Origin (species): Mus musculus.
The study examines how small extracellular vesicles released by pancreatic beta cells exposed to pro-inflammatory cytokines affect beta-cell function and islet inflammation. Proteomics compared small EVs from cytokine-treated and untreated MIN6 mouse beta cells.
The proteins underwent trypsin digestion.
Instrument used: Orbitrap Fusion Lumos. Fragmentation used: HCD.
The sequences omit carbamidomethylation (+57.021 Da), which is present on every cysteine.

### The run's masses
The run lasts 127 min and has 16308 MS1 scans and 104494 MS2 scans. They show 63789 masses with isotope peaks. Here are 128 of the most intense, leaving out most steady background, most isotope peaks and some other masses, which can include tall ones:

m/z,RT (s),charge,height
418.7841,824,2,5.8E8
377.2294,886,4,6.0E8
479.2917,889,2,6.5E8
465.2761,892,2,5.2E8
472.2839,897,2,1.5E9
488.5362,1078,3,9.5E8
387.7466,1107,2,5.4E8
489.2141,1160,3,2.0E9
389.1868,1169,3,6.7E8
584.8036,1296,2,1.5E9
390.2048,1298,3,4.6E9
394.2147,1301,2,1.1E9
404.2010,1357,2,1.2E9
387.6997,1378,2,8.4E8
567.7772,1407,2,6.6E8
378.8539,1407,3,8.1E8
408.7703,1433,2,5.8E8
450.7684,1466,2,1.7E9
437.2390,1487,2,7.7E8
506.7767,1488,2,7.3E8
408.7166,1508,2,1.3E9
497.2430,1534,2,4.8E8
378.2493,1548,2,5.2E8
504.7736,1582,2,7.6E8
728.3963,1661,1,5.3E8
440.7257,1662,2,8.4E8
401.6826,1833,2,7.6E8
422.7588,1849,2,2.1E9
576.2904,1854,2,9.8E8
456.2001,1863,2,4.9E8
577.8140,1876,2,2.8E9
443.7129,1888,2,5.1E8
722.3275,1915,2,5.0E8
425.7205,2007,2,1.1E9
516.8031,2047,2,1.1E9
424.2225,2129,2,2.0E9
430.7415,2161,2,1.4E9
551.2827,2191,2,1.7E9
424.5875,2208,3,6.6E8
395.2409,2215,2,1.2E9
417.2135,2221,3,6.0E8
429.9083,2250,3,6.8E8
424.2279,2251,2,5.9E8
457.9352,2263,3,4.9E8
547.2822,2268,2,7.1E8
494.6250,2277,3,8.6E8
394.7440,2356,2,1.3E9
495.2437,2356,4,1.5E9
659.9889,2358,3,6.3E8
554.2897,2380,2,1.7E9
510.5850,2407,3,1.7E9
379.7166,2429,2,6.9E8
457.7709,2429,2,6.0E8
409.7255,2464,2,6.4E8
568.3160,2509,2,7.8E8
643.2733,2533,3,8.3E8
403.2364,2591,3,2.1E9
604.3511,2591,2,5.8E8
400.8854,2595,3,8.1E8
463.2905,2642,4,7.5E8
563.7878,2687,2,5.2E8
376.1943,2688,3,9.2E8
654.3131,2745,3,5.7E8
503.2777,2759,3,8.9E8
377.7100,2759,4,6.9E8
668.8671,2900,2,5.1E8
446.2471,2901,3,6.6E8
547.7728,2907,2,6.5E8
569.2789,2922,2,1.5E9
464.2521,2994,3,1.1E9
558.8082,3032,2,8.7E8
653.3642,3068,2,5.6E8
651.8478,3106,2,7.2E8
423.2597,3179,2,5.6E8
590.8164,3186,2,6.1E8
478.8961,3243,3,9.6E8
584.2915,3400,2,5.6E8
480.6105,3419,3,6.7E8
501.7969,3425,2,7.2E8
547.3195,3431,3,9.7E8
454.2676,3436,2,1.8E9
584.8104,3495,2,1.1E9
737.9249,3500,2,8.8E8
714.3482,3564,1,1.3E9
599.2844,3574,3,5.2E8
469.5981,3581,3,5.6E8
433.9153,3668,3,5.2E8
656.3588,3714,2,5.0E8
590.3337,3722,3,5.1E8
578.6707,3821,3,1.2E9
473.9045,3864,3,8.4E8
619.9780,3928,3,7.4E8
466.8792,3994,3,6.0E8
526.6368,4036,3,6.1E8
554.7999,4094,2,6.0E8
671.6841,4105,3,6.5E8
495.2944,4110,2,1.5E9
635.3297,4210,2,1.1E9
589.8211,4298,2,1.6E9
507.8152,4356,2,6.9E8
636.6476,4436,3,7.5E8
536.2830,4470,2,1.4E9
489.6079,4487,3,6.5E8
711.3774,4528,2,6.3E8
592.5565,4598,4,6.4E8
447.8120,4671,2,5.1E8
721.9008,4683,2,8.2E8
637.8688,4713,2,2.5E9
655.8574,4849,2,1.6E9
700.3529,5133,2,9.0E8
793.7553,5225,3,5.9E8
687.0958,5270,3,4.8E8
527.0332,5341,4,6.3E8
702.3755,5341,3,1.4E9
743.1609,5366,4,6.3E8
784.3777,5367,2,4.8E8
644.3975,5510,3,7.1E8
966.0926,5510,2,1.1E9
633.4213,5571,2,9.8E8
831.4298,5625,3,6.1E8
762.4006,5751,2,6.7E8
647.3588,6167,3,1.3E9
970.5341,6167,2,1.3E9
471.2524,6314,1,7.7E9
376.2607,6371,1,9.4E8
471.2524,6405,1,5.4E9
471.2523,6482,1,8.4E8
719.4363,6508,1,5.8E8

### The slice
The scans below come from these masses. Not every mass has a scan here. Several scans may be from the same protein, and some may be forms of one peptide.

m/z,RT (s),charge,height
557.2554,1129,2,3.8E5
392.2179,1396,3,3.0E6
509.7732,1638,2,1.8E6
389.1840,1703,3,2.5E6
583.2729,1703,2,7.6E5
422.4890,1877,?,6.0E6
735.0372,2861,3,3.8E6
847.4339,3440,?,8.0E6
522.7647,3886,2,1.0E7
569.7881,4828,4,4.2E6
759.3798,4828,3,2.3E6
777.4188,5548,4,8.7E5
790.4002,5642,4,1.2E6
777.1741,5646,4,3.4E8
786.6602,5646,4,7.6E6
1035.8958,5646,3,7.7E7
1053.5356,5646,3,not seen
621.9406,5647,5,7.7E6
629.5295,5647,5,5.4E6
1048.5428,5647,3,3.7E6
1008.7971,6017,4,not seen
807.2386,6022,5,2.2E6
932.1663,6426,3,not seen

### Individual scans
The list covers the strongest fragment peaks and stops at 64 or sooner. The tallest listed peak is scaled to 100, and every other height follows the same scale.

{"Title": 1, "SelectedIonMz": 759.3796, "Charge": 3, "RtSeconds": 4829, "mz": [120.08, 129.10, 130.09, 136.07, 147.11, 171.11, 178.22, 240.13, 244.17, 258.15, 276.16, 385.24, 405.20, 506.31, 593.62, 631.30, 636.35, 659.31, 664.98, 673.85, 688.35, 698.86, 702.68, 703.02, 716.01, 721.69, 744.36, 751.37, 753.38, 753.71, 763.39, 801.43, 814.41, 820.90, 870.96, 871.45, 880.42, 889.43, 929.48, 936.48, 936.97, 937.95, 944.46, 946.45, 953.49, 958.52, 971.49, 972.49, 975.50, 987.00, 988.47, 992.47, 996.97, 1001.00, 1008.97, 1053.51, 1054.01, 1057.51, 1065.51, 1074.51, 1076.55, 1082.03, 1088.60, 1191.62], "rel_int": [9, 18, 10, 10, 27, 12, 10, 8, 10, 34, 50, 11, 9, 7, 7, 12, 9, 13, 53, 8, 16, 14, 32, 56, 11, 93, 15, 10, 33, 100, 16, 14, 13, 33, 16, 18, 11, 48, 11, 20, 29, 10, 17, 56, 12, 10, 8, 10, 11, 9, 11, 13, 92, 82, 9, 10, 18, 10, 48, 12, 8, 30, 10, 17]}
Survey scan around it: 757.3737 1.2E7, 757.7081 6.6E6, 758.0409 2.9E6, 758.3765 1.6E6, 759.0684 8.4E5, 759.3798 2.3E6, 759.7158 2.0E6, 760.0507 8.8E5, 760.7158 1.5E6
Candidate sequences:
1) IGITNHDEYSLVRELMEEK, 50%
2) IGITNHDEYSLVREIMEEK, 50%
The I/L forms fit the peaks equally well.
Labelled peaks (best match):
* 753.71 = precursor-NH3 3+
* 721.69 = y18 3+
* 996.97 = y16 2+
* 1001.00 = b17 2+
* 703.02 = y17 3+ 13C
* 946.45 = y15 2+
* 664.98 = y16 3+
* 276.16 = y2
* 889.43 = y14 2+
* 1065.51 = b18 2+
* 258.15 = y2-H2O
* 820.90 = y13 2+
* 753.38 = precursor-H2O 3+
* 702.68 = y17 3+
* 1082.03 = y18 2+
* 147.11 = y1
* 936.48 = b16 2+
* 129.10 = y1-H2O
* 1054.01 = y17 2+ 13C
* 763.39 = y12 2+
* 870.96 = b15 2+
* 698.86 = y11 2+
* 814.41 = b14 2+
* 992.47 = b17-NH3 2+
* 171.11 = b2
* 880.42 = b8
* 385.24 = b4
* 988.47 = y16-NH3 2+
* 751.37 = b7
* 1053.51 = y17 2+
* 937.95 = y15-NH3 2+
* 130.09 = y1-NH3
* 136.07 = imm(Y)
* 405.20 = y3
* 636.35 = b6

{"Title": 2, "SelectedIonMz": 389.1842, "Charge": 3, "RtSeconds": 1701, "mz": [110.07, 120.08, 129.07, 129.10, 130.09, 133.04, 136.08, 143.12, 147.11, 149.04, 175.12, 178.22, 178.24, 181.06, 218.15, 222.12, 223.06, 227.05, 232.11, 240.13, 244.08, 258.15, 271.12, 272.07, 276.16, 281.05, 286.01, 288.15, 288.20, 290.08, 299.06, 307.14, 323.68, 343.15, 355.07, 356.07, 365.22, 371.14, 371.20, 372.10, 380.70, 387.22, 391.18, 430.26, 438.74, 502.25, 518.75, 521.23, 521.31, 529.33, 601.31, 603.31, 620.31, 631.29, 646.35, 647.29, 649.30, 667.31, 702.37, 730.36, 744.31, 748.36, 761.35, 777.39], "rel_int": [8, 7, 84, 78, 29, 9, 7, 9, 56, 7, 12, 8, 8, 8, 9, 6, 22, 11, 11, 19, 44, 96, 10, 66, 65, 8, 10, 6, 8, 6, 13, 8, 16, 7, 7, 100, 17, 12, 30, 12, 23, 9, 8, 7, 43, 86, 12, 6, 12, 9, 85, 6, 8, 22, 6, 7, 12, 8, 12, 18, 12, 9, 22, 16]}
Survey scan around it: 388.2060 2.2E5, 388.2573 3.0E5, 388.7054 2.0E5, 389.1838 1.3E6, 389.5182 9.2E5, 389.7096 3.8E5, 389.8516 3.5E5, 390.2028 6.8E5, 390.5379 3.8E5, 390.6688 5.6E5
Candidate sequences:
1) ECVMRVDEK, 99%
Labelled peaks:
* 258.15 = y2-H2O
* 502.25 = int. MRVD
* 129.10 = y1-H2O
* 272.07 = b2-H2O
* 276.16 = y2
* 147.11 = y1
* 438.74 = y7 2+
* 371.20 = int. RVD
* 130.09 = y1-NH3
* 777.39 = y6
* 323.68 = y5 2+
* 371.14 = b3-H2O
* 518.75 = y8 2+
* 387.22 = int. VMR
* 133.04 = imm(C(cam))
* 391.18 = y3
* 646.35 = y5
* 290.08 = b2

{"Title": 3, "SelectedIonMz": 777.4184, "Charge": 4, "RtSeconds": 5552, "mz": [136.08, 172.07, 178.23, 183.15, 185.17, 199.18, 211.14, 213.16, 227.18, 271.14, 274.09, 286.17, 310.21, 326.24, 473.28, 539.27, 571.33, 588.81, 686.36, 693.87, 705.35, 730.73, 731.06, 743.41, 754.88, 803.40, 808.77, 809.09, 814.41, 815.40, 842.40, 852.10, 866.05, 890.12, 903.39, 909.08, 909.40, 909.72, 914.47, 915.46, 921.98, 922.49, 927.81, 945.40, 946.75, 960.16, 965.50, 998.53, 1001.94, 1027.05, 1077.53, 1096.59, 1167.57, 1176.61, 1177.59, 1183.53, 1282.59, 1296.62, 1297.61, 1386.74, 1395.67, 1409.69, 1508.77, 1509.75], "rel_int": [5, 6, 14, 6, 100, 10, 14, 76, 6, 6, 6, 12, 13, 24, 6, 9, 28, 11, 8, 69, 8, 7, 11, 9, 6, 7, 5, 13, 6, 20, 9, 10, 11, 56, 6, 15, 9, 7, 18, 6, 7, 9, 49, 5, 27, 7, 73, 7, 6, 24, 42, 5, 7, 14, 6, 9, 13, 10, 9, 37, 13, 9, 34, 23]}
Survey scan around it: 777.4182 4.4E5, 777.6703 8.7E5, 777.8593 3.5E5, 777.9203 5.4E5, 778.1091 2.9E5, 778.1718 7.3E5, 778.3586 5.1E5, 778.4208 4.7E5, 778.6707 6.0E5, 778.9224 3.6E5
Candidate sequences:
1) IVLLDESFHPLN[Deamidated]ELVPLVYVEDPKGNR, 95%
Labelled peaks:
* 185.17 = a2
* 213.16 = b2
* 965.50 = y25 3+
* 693.87 = y12 2+
* 890.12 = y23 3+
* 927.81 = y24 3+
* 1077.53 = y9
* 1386.74 = y12
* 1508.77 = b13
* 571.33 = y5
* 326.24 = b3
* 1027.05 = y18 2+
* 815.40 = y7
* 914.47 = y8
* 1176.61 = y10
* 211.14 = int. PL
* 310.21 = int. LVP
* 286.17 = y5 2+
* 588.81 = y10 2+
* 731.06 = y19 3+ 13C
* 199.18 = int. LL-CO
* 539.27 = y9 2+
* 743.41 = y13 2+
* 922.49 = y16 2+ 13C
* 686.36 = y6
* 998.53 = y26 3+
* 730.73 = y19 3+
* 921.98 = y16 2+
* 227.18 = int. LL
* 183.15 = int. PL-CO
* 172.07 = int. GN
* 754.88 = b13 2+
* 136.08 = imm(Y)

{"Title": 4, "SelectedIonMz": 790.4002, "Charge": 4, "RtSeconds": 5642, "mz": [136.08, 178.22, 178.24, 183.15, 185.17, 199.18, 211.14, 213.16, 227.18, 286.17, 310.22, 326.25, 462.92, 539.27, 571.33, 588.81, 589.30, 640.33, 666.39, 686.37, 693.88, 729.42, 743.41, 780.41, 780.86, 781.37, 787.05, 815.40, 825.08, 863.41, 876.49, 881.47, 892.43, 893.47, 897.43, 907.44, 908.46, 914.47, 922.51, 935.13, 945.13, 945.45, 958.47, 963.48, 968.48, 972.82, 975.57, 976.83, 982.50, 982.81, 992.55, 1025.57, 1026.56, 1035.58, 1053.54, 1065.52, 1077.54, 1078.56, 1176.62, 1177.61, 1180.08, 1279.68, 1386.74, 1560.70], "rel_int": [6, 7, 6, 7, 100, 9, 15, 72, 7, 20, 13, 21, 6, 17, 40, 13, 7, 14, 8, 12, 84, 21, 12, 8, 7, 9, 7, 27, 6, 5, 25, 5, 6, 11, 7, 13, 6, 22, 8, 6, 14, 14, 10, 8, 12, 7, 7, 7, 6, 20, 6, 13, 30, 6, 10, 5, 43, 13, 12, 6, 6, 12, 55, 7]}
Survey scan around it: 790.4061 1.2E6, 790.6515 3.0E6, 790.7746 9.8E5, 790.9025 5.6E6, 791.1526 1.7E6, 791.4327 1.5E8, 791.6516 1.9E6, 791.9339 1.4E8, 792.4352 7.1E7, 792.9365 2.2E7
Compared with scan 3, the neutral mass is about 51.93 Da heavier. Recurring here: that scan's y8, y9, y9 2+, y10, y10 2+, y12, y12 2+ and y13 2+. Shifted by that mass, divided by the ion's charge: that scan's b13 to 1560.70, b13 2+ to 780.86, y23 3+ to 907.44, y24 3+ to 945.13, y25 3+ to 982.81.
Candidate sequences:
1) IVLLDESFHPLNELVPLVYVEDPKGNR with an iron(III) ion in place of three protons (+52.911 Da); the site is not settled, 90%
Labelled peaks:
* 185.17 = a2
* 693.88 = y12 2+
* 213.16 = b2
* 1386.74 = y12
* 1077.54 = y9
* 571.33 = y5
* 1026.56 = y18 2+
* 815.40 = y7
* 914.47 = y8
* 326.25 = b3
* 982.81 = y25 3+
* 286.17 = y5 2+
* 539.27 = y9 2+
* 211.14 = int. PL
* 945.13 = y24 3+
* 907.44 = y23 3+
* 588.81 = y10 2+
* 310.22 = int. LVP
* 1176.62 = y10
* 743.41 = y13 2+
* 686.37 = y6
* 1053.54 = precursor 3+
* 781.37 = b13 2+ 13C
* 199.18 = int. LL-CO
* 780.86 = b13 2+
* 183.15 = int. PL-CO
* 897.43 = y8-NH3
* 1560.70 = b13
* 227.18 = int. LL
* 462.92 = y12 3+
* 136.08 = imm(Y)

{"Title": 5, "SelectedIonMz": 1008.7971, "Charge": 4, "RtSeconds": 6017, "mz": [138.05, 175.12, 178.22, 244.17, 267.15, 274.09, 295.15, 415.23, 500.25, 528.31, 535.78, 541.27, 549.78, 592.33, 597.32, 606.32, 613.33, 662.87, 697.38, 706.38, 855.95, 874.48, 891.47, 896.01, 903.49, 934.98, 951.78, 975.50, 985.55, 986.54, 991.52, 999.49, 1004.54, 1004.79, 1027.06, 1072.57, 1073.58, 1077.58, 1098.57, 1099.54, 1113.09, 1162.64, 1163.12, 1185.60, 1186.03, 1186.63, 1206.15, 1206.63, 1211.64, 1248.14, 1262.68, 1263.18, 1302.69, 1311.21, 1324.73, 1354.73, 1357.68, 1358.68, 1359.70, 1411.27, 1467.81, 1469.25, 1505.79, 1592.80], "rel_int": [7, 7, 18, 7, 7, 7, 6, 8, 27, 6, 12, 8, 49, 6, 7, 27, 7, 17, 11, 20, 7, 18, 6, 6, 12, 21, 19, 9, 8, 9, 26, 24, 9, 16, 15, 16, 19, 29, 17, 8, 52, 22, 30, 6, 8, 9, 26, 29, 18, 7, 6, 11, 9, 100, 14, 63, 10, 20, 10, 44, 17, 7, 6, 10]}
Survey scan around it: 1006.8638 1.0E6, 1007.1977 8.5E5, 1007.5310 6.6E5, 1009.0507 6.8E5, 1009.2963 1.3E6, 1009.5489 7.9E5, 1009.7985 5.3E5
Candidate sequences:
1) VRSGESPTANVLLSPLSVATALSALSLGAEQRTESNIHR, 90%
Labelled peaks:
* 1311.21 = y25 2+
* 1354.73 = y26 2+
* 1113.09 = y21 2+
* 549.78 = b11 2+
* 1411.27 = y27 2+
* 1077.58 = y20 2+
* 606.32 = b12 2+
* 500.25 = b10 2+
* 991.52 = y18 2+
* 1206.15 = y23 2+
* 999.49 = b10
* 1162.64 = y22 2+
* 934.98 = y17 2+
* 706.38 = b14 2+
* 1073.58 = y31 3+
* 874.48 = y25 3+
* 1211.64 = b12
* 1098.57 = b11
* 662.87 = b13 2+
* 1467.81 = y28 2+
* 1004.79 = precursor-NH3 4+ 13C
* 1027.06 = y19 2+
* 1324.73 = b13
* 903.49 = y26 3+
* 1263.18 = y24 2+ 13C
* 697.38 = b14-H2O 2+
* 1004.54 = precursor-NH3 4+
* 1302.69 = y25-NH3 2+
* 541.27 = b11-NH3 2+
* 175.12 = y1
* 597.32 = b12-H2O 2+
* 855.95 = y15 2+
* 1262.68 = y24 2+
* 891.47 = y16 2+

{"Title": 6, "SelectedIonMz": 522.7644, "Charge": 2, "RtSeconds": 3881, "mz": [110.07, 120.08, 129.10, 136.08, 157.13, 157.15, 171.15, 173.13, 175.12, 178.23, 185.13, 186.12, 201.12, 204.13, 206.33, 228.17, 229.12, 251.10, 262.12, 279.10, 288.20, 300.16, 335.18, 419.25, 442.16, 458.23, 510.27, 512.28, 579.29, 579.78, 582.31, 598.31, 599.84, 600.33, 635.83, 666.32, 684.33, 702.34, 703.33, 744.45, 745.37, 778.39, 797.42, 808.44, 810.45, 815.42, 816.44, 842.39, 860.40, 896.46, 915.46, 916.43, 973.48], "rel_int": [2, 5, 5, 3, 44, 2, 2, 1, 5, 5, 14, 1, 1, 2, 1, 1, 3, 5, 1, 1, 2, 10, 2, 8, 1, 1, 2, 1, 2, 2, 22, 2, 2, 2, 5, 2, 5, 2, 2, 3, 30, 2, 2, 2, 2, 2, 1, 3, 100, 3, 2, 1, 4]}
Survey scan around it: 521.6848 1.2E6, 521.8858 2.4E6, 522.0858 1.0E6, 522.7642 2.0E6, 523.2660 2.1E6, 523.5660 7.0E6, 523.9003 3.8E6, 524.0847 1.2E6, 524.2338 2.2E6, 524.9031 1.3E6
Candidate sequences:
1) ALDYYMLR, 99%
Labelled peaks:
* 860.40 = y6
* 157.13 = a2
* 745.37 = y5
* 582.31 = y4
* 185.13 = b2
* 300.16 = b3
* 419.25 = y3
* 175.12 = y1
* 251.10 = int. DY-CO
* 973.48 = y7
* 229.12 = int. LD
* 136.08 = imm(Y)
* 842.39 = y6-H2O
* 288.20 = y2
* 279.10 = int. DY
* 442.16 = int. DYY
* 201.12 = int. LD-CO

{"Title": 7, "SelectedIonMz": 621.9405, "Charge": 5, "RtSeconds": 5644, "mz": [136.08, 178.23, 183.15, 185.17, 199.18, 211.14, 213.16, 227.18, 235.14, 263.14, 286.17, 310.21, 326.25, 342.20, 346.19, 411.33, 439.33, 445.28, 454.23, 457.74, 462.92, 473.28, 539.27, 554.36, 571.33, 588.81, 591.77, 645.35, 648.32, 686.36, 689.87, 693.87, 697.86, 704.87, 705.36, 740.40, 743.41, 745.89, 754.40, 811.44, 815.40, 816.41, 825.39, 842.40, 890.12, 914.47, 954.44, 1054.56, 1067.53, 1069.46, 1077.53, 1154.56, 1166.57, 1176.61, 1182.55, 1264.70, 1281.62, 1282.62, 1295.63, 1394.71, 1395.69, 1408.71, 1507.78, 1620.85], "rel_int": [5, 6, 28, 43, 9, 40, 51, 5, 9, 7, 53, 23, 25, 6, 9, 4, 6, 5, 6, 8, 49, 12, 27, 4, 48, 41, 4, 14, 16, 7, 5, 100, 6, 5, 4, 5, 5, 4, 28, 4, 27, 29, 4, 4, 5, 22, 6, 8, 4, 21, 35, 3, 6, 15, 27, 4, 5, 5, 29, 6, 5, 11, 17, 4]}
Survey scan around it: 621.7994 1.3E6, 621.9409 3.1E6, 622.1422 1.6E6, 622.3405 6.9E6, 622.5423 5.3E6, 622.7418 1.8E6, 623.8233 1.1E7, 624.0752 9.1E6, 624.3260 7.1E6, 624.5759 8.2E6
Compared with scan 3, this peptide measures about 0.98 Da lighter. The peaks in common include that scan's y7, y8, y9, y9 2+, y10, y10 2+, y12 2+ and y13 2+. Shifted by that mass, divided by the ion's charge: that scan's b13 to 1507.78, b13 2+ to 754.40.
Candidate sequences:
1) IVLLDESFHPLNELVPLVYVEDPKGNR, 99%
Labelled peaks:
* 693.87 = y12 2+
* 286.17 = y5 2+
* 213.16 = b2
* 462.92 = y12 3+
* 571.33 = y5
* 185.17 = a2
* 588.81 = y10 2+
* 211.14 = int. PL
* 1077.53 = y9
* 754.40 = b13 2+
* 183.15 = int. PL-CO
* 539.27 = y9 2+
* 815.40 = y7
* 326.25 = b3
* 310.21 = int. LVP
* 914.47 = y8
* 1507.78 = b13
* 1176.61 = y10
* 645.35 = y11 2+
* 473.28 = int. PLVY
* 235.14 = int. VY-CO
* 346.19 = y3
* 199.18 = int. LL-CO
* 457.74 = y8 2+
* 1054.56 = b9
* 686.36 = y6
* 263.14 = int. VY
* 439.33 = b4
* 342.20 = int. LLD
* 454.23 = int. PLNE
* 743.41 = y13 2+
* 689.87 = b12 2+
* 136.08 = imm(Y)
* 227.18 = int. LL
* 411.33 = a4
* 554.36 = b5
* 1264.70 = b11

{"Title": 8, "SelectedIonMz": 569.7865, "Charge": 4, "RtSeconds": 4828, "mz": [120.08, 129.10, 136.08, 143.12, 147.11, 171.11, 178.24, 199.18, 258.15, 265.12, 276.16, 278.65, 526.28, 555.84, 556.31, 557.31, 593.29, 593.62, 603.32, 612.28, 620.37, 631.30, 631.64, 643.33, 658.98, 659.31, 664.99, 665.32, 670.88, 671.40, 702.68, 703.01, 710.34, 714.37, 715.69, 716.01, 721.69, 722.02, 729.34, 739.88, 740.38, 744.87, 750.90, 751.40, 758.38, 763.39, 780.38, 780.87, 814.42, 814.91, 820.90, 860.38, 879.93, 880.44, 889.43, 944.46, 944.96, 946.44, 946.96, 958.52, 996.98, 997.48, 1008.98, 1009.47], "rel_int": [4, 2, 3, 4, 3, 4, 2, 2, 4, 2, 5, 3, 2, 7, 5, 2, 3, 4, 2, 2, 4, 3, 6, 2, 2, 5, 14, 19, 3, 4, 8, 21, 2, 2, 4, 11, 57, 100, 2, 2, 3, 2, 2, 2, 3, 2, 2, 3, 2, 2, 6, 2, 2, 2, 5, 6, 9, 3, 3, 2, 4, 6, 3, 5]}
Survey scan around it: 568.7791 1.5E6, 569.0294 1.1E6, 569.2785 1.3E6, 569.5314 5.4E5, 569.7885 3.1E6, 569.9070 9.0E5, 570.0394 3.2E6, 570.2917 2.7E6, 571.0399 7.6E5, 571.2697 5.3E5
Candidate sequences:
1) IGITNHDEYSLVRELMEEK, 50%
2) IGITNHDEYSLVREIMEEK, 50%
The I/L forms fit the peaks equally well.
Labelled peaks (best match):
* 722.02 = y18 3+ 13C
* 721.69 = y18 3+
* 665.32 = y16 3+ 13C
* 664.99 = y16 3+
* 702.68 = y17 3+
* 820.90 = y13 2+
* 631.64 = y15 3+ 13C
* 997.48 = y16 2+ 13C
* 889.43 = y14 2+
* 276.16 = y2
* 593.62 = y14 3+ 13C
* 143.12 = a2
* 996.98 = y16 2+
* 258.15 = y2-H2O
* 171.11 = b2
* 136.08 = imm(Y)
* 946.44 = y15 2+
* 147.11 = y1
* 631.30 = y15 3+
* 593.29 = y14 3+
* 763.39 = y12 2+
* 129.10 = y1-H2O
* 814.42 = b14 2+

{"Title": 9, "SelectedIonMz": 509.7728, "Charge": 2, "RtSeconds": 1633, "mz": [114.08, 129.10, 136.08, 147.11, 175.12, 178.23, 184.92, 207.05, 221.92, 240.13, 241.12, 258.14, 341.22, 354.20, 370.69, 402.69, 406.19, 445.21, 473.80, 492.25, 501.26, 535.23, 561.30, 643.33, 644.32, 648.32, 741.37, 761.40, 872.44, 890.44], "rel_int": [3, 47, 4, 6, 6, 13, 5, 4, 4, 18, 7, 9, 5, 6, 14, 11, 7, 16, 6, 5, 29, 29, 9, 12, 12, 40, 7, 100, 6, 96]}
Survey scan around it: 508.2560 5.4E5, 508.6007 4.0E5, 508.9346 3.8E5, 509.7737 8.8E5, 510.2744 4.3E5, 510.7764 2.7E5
Candidate sequences:
1) KELIECAR, 99%
Labelled peaks:
* 761.40 = y6
* 890.44 = y7
* 648.32 = y5
* 501.26 = precursor-NH3 2+
* 535.23 = y4
* 240.13 = b2-H2O
* 258.14 = b2
* 406.19 = y3
* 241.12 = b2-NH3
* 872.44 = y7-H2O
* 175.12 = y1
* 354.20 = b3-NH3

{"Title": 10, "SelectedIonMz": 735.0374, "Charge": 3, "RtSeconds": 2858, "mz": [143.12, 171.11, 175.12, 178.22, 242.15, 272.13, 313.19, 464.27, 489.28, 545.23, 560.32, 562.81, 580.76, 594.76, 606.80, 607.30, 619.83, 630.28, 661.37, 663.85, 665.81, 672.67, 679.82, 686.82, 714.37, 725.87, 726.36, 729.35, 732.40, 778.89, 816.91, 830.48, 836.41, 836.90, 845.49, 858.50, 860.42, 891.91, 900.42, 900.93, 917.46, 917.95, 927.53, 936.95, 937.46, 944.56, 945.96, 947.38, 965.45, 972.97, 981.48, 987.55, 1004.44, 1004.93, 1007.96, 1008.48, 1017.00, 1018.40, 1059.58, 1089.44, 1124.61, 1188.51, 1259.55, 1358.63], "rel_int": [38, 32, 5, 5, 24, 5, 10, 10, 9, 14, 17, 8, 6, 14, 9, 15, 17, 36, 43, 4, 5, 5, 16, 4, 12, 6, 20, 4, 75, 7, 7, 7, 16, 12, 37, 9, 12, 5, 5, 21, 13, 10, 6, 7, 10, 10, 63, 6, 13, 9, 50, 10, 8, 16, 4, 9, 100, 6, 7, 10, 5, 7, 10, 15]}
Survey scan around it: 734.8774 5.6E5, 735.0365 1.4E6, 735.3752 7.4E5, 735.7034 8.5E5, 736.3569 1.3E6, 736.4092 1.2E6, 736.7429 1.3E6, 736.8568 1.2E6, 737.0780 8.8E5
Candidate sequences:
1) AVAAGNSCRQEDVIATANLSR, 99%
Labelled peaks:
* 1017.00 = y19 2+
* 732.40 = y7
* 945.96 = y17 2+
* 981.48 = y18 2+
* 661.37 = y6
* 143.12 = a2
* 845.49 = y8
* 630.28 = b12 2+
* 171.11 = b2
* 242.15 = b3
* 560.32 = y5
* 679.82 = b13 2+
* 1358.63 = b13
* 860.42 = y15 2+
* 1259.55 = b12
* 944.56 = y9
* 937.46 = y17-NH3 2+
* 464.27 = y9-NH3 2+
* 313.19 = b4
* 972.97 = y18-NH3 2+
* 489.28 = y4
* 1008.48 = y19-NH3 2+
* 1059.58 = y10
* 936.95 = y17-H2O 2+
* 816.91 = y14 2+
* 927.53 = y9-NH3
* 175.12 = y1

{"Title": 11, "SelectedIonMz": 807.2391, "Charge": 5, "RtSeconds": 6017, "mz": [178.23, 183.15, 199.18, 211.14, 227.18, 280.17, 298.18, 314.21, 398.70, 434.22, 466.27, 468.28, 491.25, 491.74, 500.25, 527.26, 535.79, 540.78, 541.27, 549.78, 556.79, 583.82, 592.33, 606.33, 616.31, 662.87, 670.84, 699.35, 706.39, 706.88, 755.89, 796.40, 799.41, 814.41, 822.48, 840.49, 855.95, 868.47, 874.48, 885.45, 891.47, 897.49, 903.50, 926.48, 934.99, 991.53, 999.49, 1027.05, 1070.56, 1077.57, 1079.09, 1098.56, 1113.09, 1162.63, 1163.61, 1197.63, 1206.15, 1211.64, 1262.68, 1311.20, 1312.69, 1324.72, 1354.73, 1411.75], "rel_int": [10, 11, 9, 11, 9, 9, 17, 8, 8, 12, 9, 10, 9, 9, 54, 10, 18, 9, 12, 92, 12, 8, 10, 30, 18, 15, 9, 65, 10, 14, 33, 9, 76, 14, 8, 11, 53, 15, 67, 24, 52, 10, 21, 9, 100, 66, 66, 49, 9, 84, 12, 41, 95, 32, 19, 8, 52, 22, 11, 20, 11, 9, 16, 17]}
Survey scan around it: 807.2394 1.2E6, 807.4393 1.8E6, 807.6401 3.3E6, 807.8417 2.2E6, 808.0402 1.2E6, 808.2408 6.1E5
Same neutral mass as scan 5, at another charge and at about the same time. The peaks in common include that scan's y21 2+, y22 2+, y23 2+, y24 2+, y25 2+, y25 3+, y26 2+ and y26 3+.
Candidate sequences:
1) VRSGESPTANVLLSPLSVATALSALSLGAEQRTESNIHR, 99%
Labelled peaks:
* 934.99 = y17 2+
* 1113.09 = y21 2+
* 549.78 = b11 2+
* 1077.57 = y20 2+
* 799.41 = y14 2+
* 874.48 = y25 3+
* 999.49 = b10
* 991.53 = y18 2+
* 699.35 = y12 2+
* 500.25 = b10 2+
* 855.95 = y15 2+
* 891.47 = y16 2+
* 1206.15 = y23 2+
* 1027.05 = y19 2+
* 1098.56 = b11
* 755.89 = y13 2+
* 1162.63 = y22 2+
* 606.33 = b12 2+
* 885.45 = b9
* 1211.64 = b12
* 903.50 = y26 3+
* 1311.20 = y25 2+
* 616.31 = b6
* 1411.75 = b14
* 298.18 = int. LSP
* 1354.73 = y26 2+
* 662.87 = b13 2+
* 706.88 = b14 2+ 13C
* 814.41 = b8
* 541.27 = b11-NH3 2+
* 434.22 = b9-H2O 2+
* 183.15 = int. PL-CO
* 211.14 = int. PL
* 1262.68 = y24 2+
* 706.39 = b14 2+
* 468.28 = int. PLSVA
* 540.78 = b11-H2O 2+
* 670.84 = y11 2+
* 491.25 = b10-H2O 2+
* 1324.72 = b13
* 796.40 = b8-H2O
* 491.74 = b10-NH3 2+
* 280.17 = int. LSP-H2O
* 1070.56 = a11
* 199.18 = int. LL-CO
* 227.18 = int. LL
* 926.48 = y17-NH3 2+
* 1197.63 = y23-NH3 2+
* 398.70 = b8-H2O 2+
* 314.21 = int. LLS

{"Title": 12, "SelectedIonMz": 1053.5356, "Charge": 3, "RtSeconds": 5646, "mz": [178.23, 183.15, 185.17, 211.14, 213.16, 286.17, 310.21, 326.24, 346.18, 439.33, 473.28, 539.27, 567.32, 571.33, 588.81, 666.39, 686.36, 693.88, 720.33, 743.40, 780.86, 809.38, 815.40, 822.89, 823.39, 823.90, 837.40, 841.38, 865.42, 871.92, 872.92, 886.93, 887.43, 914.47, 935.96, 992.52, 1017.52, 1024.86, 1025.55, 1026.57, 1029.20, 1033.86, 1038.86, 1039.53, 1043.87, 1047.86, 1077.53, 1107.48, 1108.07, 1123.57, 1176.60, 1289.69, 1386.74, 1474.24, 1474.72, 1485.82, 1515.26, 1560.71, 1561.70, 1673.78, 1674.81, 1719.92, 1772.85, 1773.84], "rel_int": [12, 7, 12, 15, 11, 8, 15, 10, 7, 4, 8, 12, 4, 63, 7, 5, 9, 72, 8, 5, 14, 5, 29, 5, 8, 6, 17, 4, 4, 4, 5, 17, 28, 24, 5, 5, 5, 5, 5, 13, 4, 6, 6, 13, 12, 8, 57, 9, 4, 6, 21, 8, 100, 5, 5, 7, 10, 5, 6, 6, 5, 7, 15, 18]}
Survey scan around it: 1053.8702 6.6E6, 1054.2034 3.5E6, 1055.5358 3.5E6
The same neutral mass as scan 4, at another charge and at about the same time. A modification may sit on another residue here, which would move the fragments between the two sites. The peaks in common include that scan's y9, y9 2+, y10, y10 2+, y12, y12 2+, y13 2+ and y18 2+.
Candidate sequences:
1) IVLLDESFHPLNELVPLVYVEDPKGNR with an iron(III) ion in place of three protons (+52.911 Da); the site is not settled, 90%
Labelled peaks:
* 1386.74 = y12
* 693.88 = y12 2+
* 571.33 = y5
* 1077.53 = y9
* 815.40 = y7
* 887.43 = b15 2+ 13C
* 914.47 = y8
* 1176.60 = y10
* 1773.84 = b15 13C
* 837.40 = b14 2+
* 886.93 = b15 2+
* 211.14 = int. PL
* 310.21 = int. LVP
* 1772.85 = b15
* 780.86 = b13 2+
* 1026.57 = y18 2+
* 185.17 = a2
* 539.27 = y9 2+
* 213.16 = b2
* 326.24 = b3
* 686.36 = y6
* 1107.48 = b9
* 286.17 = y5 2+
* 473.28 = int. PLVY
* 1289.69 = y11
* 1047.86 = precursor-NH3 3+
* 588.81 = y10 2+
* 183.15 = int. PL-CO
* 346.18 = y3
* 1485.82 = y13
* 1561.70 = b13 13C
* 1673.78 = b14
* 1560.71 = b13
* 743.40 = y13 2+
* 567.32 = int. PLNEL
* 439.33 = b4

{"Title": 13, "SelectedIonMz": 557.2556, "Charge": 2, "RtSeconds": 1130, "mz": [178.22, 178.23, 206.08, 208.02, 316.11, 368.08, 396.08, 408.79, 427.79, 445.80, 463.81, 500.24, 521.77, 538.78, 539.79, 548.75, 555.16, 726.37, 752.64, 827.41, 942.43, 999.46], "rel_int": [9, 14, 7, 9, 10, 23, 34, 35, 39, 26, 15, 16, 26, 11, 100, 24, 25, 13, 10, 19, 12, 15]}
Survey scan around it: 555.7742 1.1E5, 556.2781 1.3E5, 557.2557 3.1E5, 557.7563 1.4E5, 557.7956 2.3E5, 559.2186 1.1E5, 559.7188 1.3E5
Candidate sequences:
1) NGDTMEYRK, 99%
Labelled peaks:
* 548.75 = precursor-NH3 2+
* 827.41 = y6
* 500.24 = y8 2+
* 999.46 = y8
* 726.37 = y5

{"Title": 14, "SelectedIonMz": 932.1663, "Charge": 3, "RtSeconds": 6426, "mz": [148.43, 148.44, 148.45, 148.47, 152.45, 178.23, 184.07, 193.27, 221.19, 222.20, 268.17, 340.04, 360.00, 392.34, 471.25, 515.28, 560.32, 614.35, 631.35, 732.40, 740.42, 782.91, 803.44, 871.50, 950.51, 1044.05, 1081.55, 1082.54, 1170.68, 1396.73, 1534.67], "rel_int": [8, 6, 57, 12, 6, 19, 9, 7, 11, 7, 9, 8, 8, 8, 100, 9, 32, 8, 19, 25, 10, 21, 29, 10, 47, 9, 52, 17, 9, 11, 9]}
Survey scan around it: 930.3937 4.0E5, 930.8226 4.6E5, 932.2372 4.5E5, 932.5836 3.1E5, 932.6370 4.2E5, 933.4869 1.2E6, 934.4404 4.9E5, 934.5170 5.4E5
Candidate sequences:
1) ITAASAVSGIIADLDTTIMFATAGTLNR, 90%
Labelled peaks:
* 1081.55 = y10
* 950.51 = y9
* 560.32 = y5
* 803.44 = y8
* 732.40 = y7
* 631.35 = y6
* 1396.73 = y13
* 515.28 = b6
* 268.17 = b3-H2O
* 614.35 = b7

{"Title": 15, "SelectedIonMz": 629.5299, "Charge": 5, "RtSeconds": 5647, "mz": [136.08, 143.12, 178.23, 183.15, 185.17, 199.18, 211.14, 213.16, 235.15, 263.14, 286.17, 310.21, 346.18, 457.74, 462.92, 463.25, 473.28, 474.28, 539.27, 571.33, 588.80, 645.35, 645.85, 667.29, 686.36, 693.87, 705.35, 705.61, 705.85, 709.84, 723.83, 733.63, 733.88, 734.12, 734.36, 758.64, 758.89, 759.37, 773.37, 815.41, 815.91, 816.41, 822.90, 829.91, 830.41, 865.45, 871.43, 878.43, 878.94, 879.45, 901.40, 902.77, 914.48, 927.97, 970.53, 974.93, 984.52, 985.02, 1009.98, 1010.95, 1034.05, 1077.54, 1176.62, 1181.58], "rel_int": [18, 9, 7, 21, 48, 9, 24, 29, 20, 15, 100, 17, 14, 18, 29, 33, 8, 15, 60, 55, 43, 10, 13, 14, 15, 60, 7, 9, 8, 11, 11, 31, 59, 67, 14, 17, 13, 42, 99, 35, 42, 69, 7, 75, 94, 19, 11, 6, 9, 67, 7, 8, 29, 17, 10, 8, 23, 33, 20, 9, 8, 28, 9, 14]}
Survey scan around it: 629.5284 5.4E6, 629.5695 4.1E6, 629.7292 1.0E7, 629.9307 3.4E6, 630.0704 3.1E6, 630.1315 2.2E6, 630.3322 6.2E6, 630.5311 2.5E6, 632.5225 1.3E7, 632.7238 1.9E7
Compared with scan 7, this peptide measures about 37.95 Da heavier. The peaks in common include scan 7's y8, y8 2+, y9, y9 2+, y10 2+, y11 2+, y12 2+ and y12 3+. Moved by the same mass, divided by the ion's charge: scan 7's b13 2+ to 773.37.
Candidate sequences:
1) IVLLDESFHPLNELVPLVYVEDPKGNR with a calcium ion in place of two protons (+37.947 Da); the site is not settled, 90%
Labelled peaks:
* 286.17 = y5 2+
* 773.37 = b13 2+
* 830.41 = b14 2+ 13C
* 829.91 = b14 2+
* 879.45 = b15 2+
* 693.87 = y12 2+
* 539.27 = y9 2+
* 571.33 = y5
* 185.17 = a2
* 588.80 = y10 2+
* 815.41 = y7
* 463.25 = y12 3+ 13C
* 985.02 = b17 2+ 13C
* 914.48 = y8
* 213.16 = b2
* 462.92 = y12 3+
* 1077.54 = y9
* 211.14 = int. PL
* 984.52 = b17 2+
* 183.15 = int. PL-CO
* 235.15 = int. VY-CO
* 457.74 = y8 2+
* 136.08 = imm(Y)
* 927.97 = b16 2+
* 310.21 = int. LVP
* 686.36 = y6
* 263.14 = int. VY
* 474.28 = y4
* 346.18 = y3
* 645.85 = y11 2+ 13C
* 645.35 = y11 2+
* 1034.05 = b18 2+
* 473.28 = int. PLVY

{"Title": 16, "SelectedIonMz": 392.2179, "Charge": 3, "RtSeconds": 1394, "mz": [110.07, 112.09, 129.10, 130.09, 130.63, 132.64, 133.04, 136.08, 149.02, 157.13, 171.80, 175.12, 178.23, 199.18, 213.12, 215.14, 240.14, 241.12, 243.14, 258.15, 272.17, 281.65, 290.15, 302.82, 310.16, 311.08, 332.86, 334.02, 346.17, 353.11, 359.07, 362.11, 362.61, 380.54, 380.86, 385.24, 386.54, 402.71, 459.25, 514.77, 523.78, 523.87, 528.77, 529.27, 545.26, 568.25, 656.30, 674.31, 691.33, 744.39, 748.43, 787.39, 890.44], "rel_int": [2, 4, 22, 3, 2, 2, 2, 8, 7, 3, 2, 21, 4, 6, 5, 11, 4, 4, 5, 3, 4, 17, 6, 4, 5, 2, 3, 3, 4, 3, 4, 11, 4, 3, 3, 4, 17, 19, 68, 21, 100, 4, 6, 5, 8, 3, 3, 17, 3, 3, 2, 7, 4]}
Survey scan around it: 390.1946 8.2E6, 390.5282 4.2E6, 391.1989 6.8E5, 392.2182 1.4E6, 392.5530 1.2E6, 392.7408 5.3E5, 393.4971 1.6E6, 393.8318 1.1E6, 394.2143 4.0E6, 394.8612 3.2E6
Compared with scan 9, this peptide measures about 156.10 Da heavier. Shared peaks include scan 9's b2 and y1. Shifted by that mass: scan 9's y4 to 691.33 (y5 here).
Candidate sequences:
1) KELIECARR, 99%
Labelled peaks:
* 523.78 = y8 2+
* 459.25 = y7 2+
* 175.12 = y1
* 514.77 = y8-H2O 2+
* 402.71 = y6 2+
* 674.31 = y5-NH3
* 281.65 = y4 2+
* 386.54 = precursor-NH3 3+
* 215.14 = int. EL-CO
* 545.26 = y4-NH3
* 787.39 = y6-NH3
* 243.14 = int. EL
* 112.09 = imm(R-NH3)
* 240.14 = b2-H2O
* 346.17 = y5 2+
* 241.12 = b2-NH3
* 258.15 = b2
* 691.33 = y5
* 133.04 = imm(C(cam))

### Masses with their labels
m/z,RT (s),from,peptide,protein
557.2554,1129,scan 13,NGDTMEYRK,Tln1
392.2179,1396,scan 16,KELIECARR,Tln1
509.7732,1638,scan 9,KELIECAR,Tln1
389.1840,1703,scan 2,ECVMRVDEK,Tln1
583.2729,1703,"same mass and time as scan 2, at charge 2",ECVMRVDEK,Tln1
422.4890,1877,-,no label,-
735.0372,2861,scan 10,AVAAGNSCRQEDVIATANLSR,Tln1 (or a close relative)
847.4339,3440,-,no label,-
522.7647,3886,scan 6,ALDYYMLR,Tln1
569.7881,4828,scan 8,IGITNHDEYSLVRELMEEK (I or L uncertain),Tln1
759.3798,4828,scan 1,IGITNHDEYSLVRELMEEK (I or L uncertain),Tln1
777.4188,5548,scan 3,IVLLDESFHPLN[Deamidated]ELVPLVYVEDPKGNR,-
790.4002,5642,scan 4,IVLLDESFHPLNELVPLVYVEDPKGNR with an iron(III) ion in place of three protons (+52.911 Da); the site is not settled,-
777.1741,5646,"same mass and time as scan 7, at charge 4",IVLLDESFHPLNELVPLVYVEDPKGNR,-
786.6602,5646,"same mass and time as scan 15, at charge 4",IVLLDESFHPLNELVPLVYVEDPKGNR with a calcium ion in place of two protons (+37.947 Da) (unlocalised),-
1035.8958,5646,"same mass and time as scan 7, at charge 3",IVLLDESFHPLNELVPLVYVEDPKGNR,-
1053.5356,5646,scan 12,"IVLLDESFHPLNELVPLVYVEDPKGNR plus an iron(III) ion in place of three protons (+52.911 Da), site not determined",-
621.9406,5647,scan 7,IVLLDESFHPLNELVPLVYVEDPKGNR,-
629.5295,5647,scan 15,"IVLLDESFHPLNELVPLVYVEDPKGNR, carrying a calcium ion in place of two protons (+37.947 Da) at an undetermined site",-
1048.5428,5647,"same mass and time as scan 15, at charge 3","IVLLDESFHPLNELVPLVYVEDPKGNR plus a calcium ion in place of two protons (+37.947 Da), site not determined",-
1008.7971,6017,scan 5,VRSGESPTANVLLSPLSVATALSALSLGAEQRTESNIHR,-
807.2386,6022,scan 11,VRSGESPTANVLLSPLSVATALSALSLGAEQRTESNIHR,-
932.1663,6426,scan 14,ITAASAVSGIIADLDTTIMFATAGTLNR,Tln1

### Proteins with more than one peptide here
- Scans 1, 2, 6, 8, 9, 10, 13, 14 and 16: 8 peptides of Talin-1 (Tln1, P26039). These scans cover residues 67-83, 119-137, 335-343, 1948-1956, 1979-2006 and 2189-2209 of its 2541 residues. 1 of the peptides could also come from a close relative.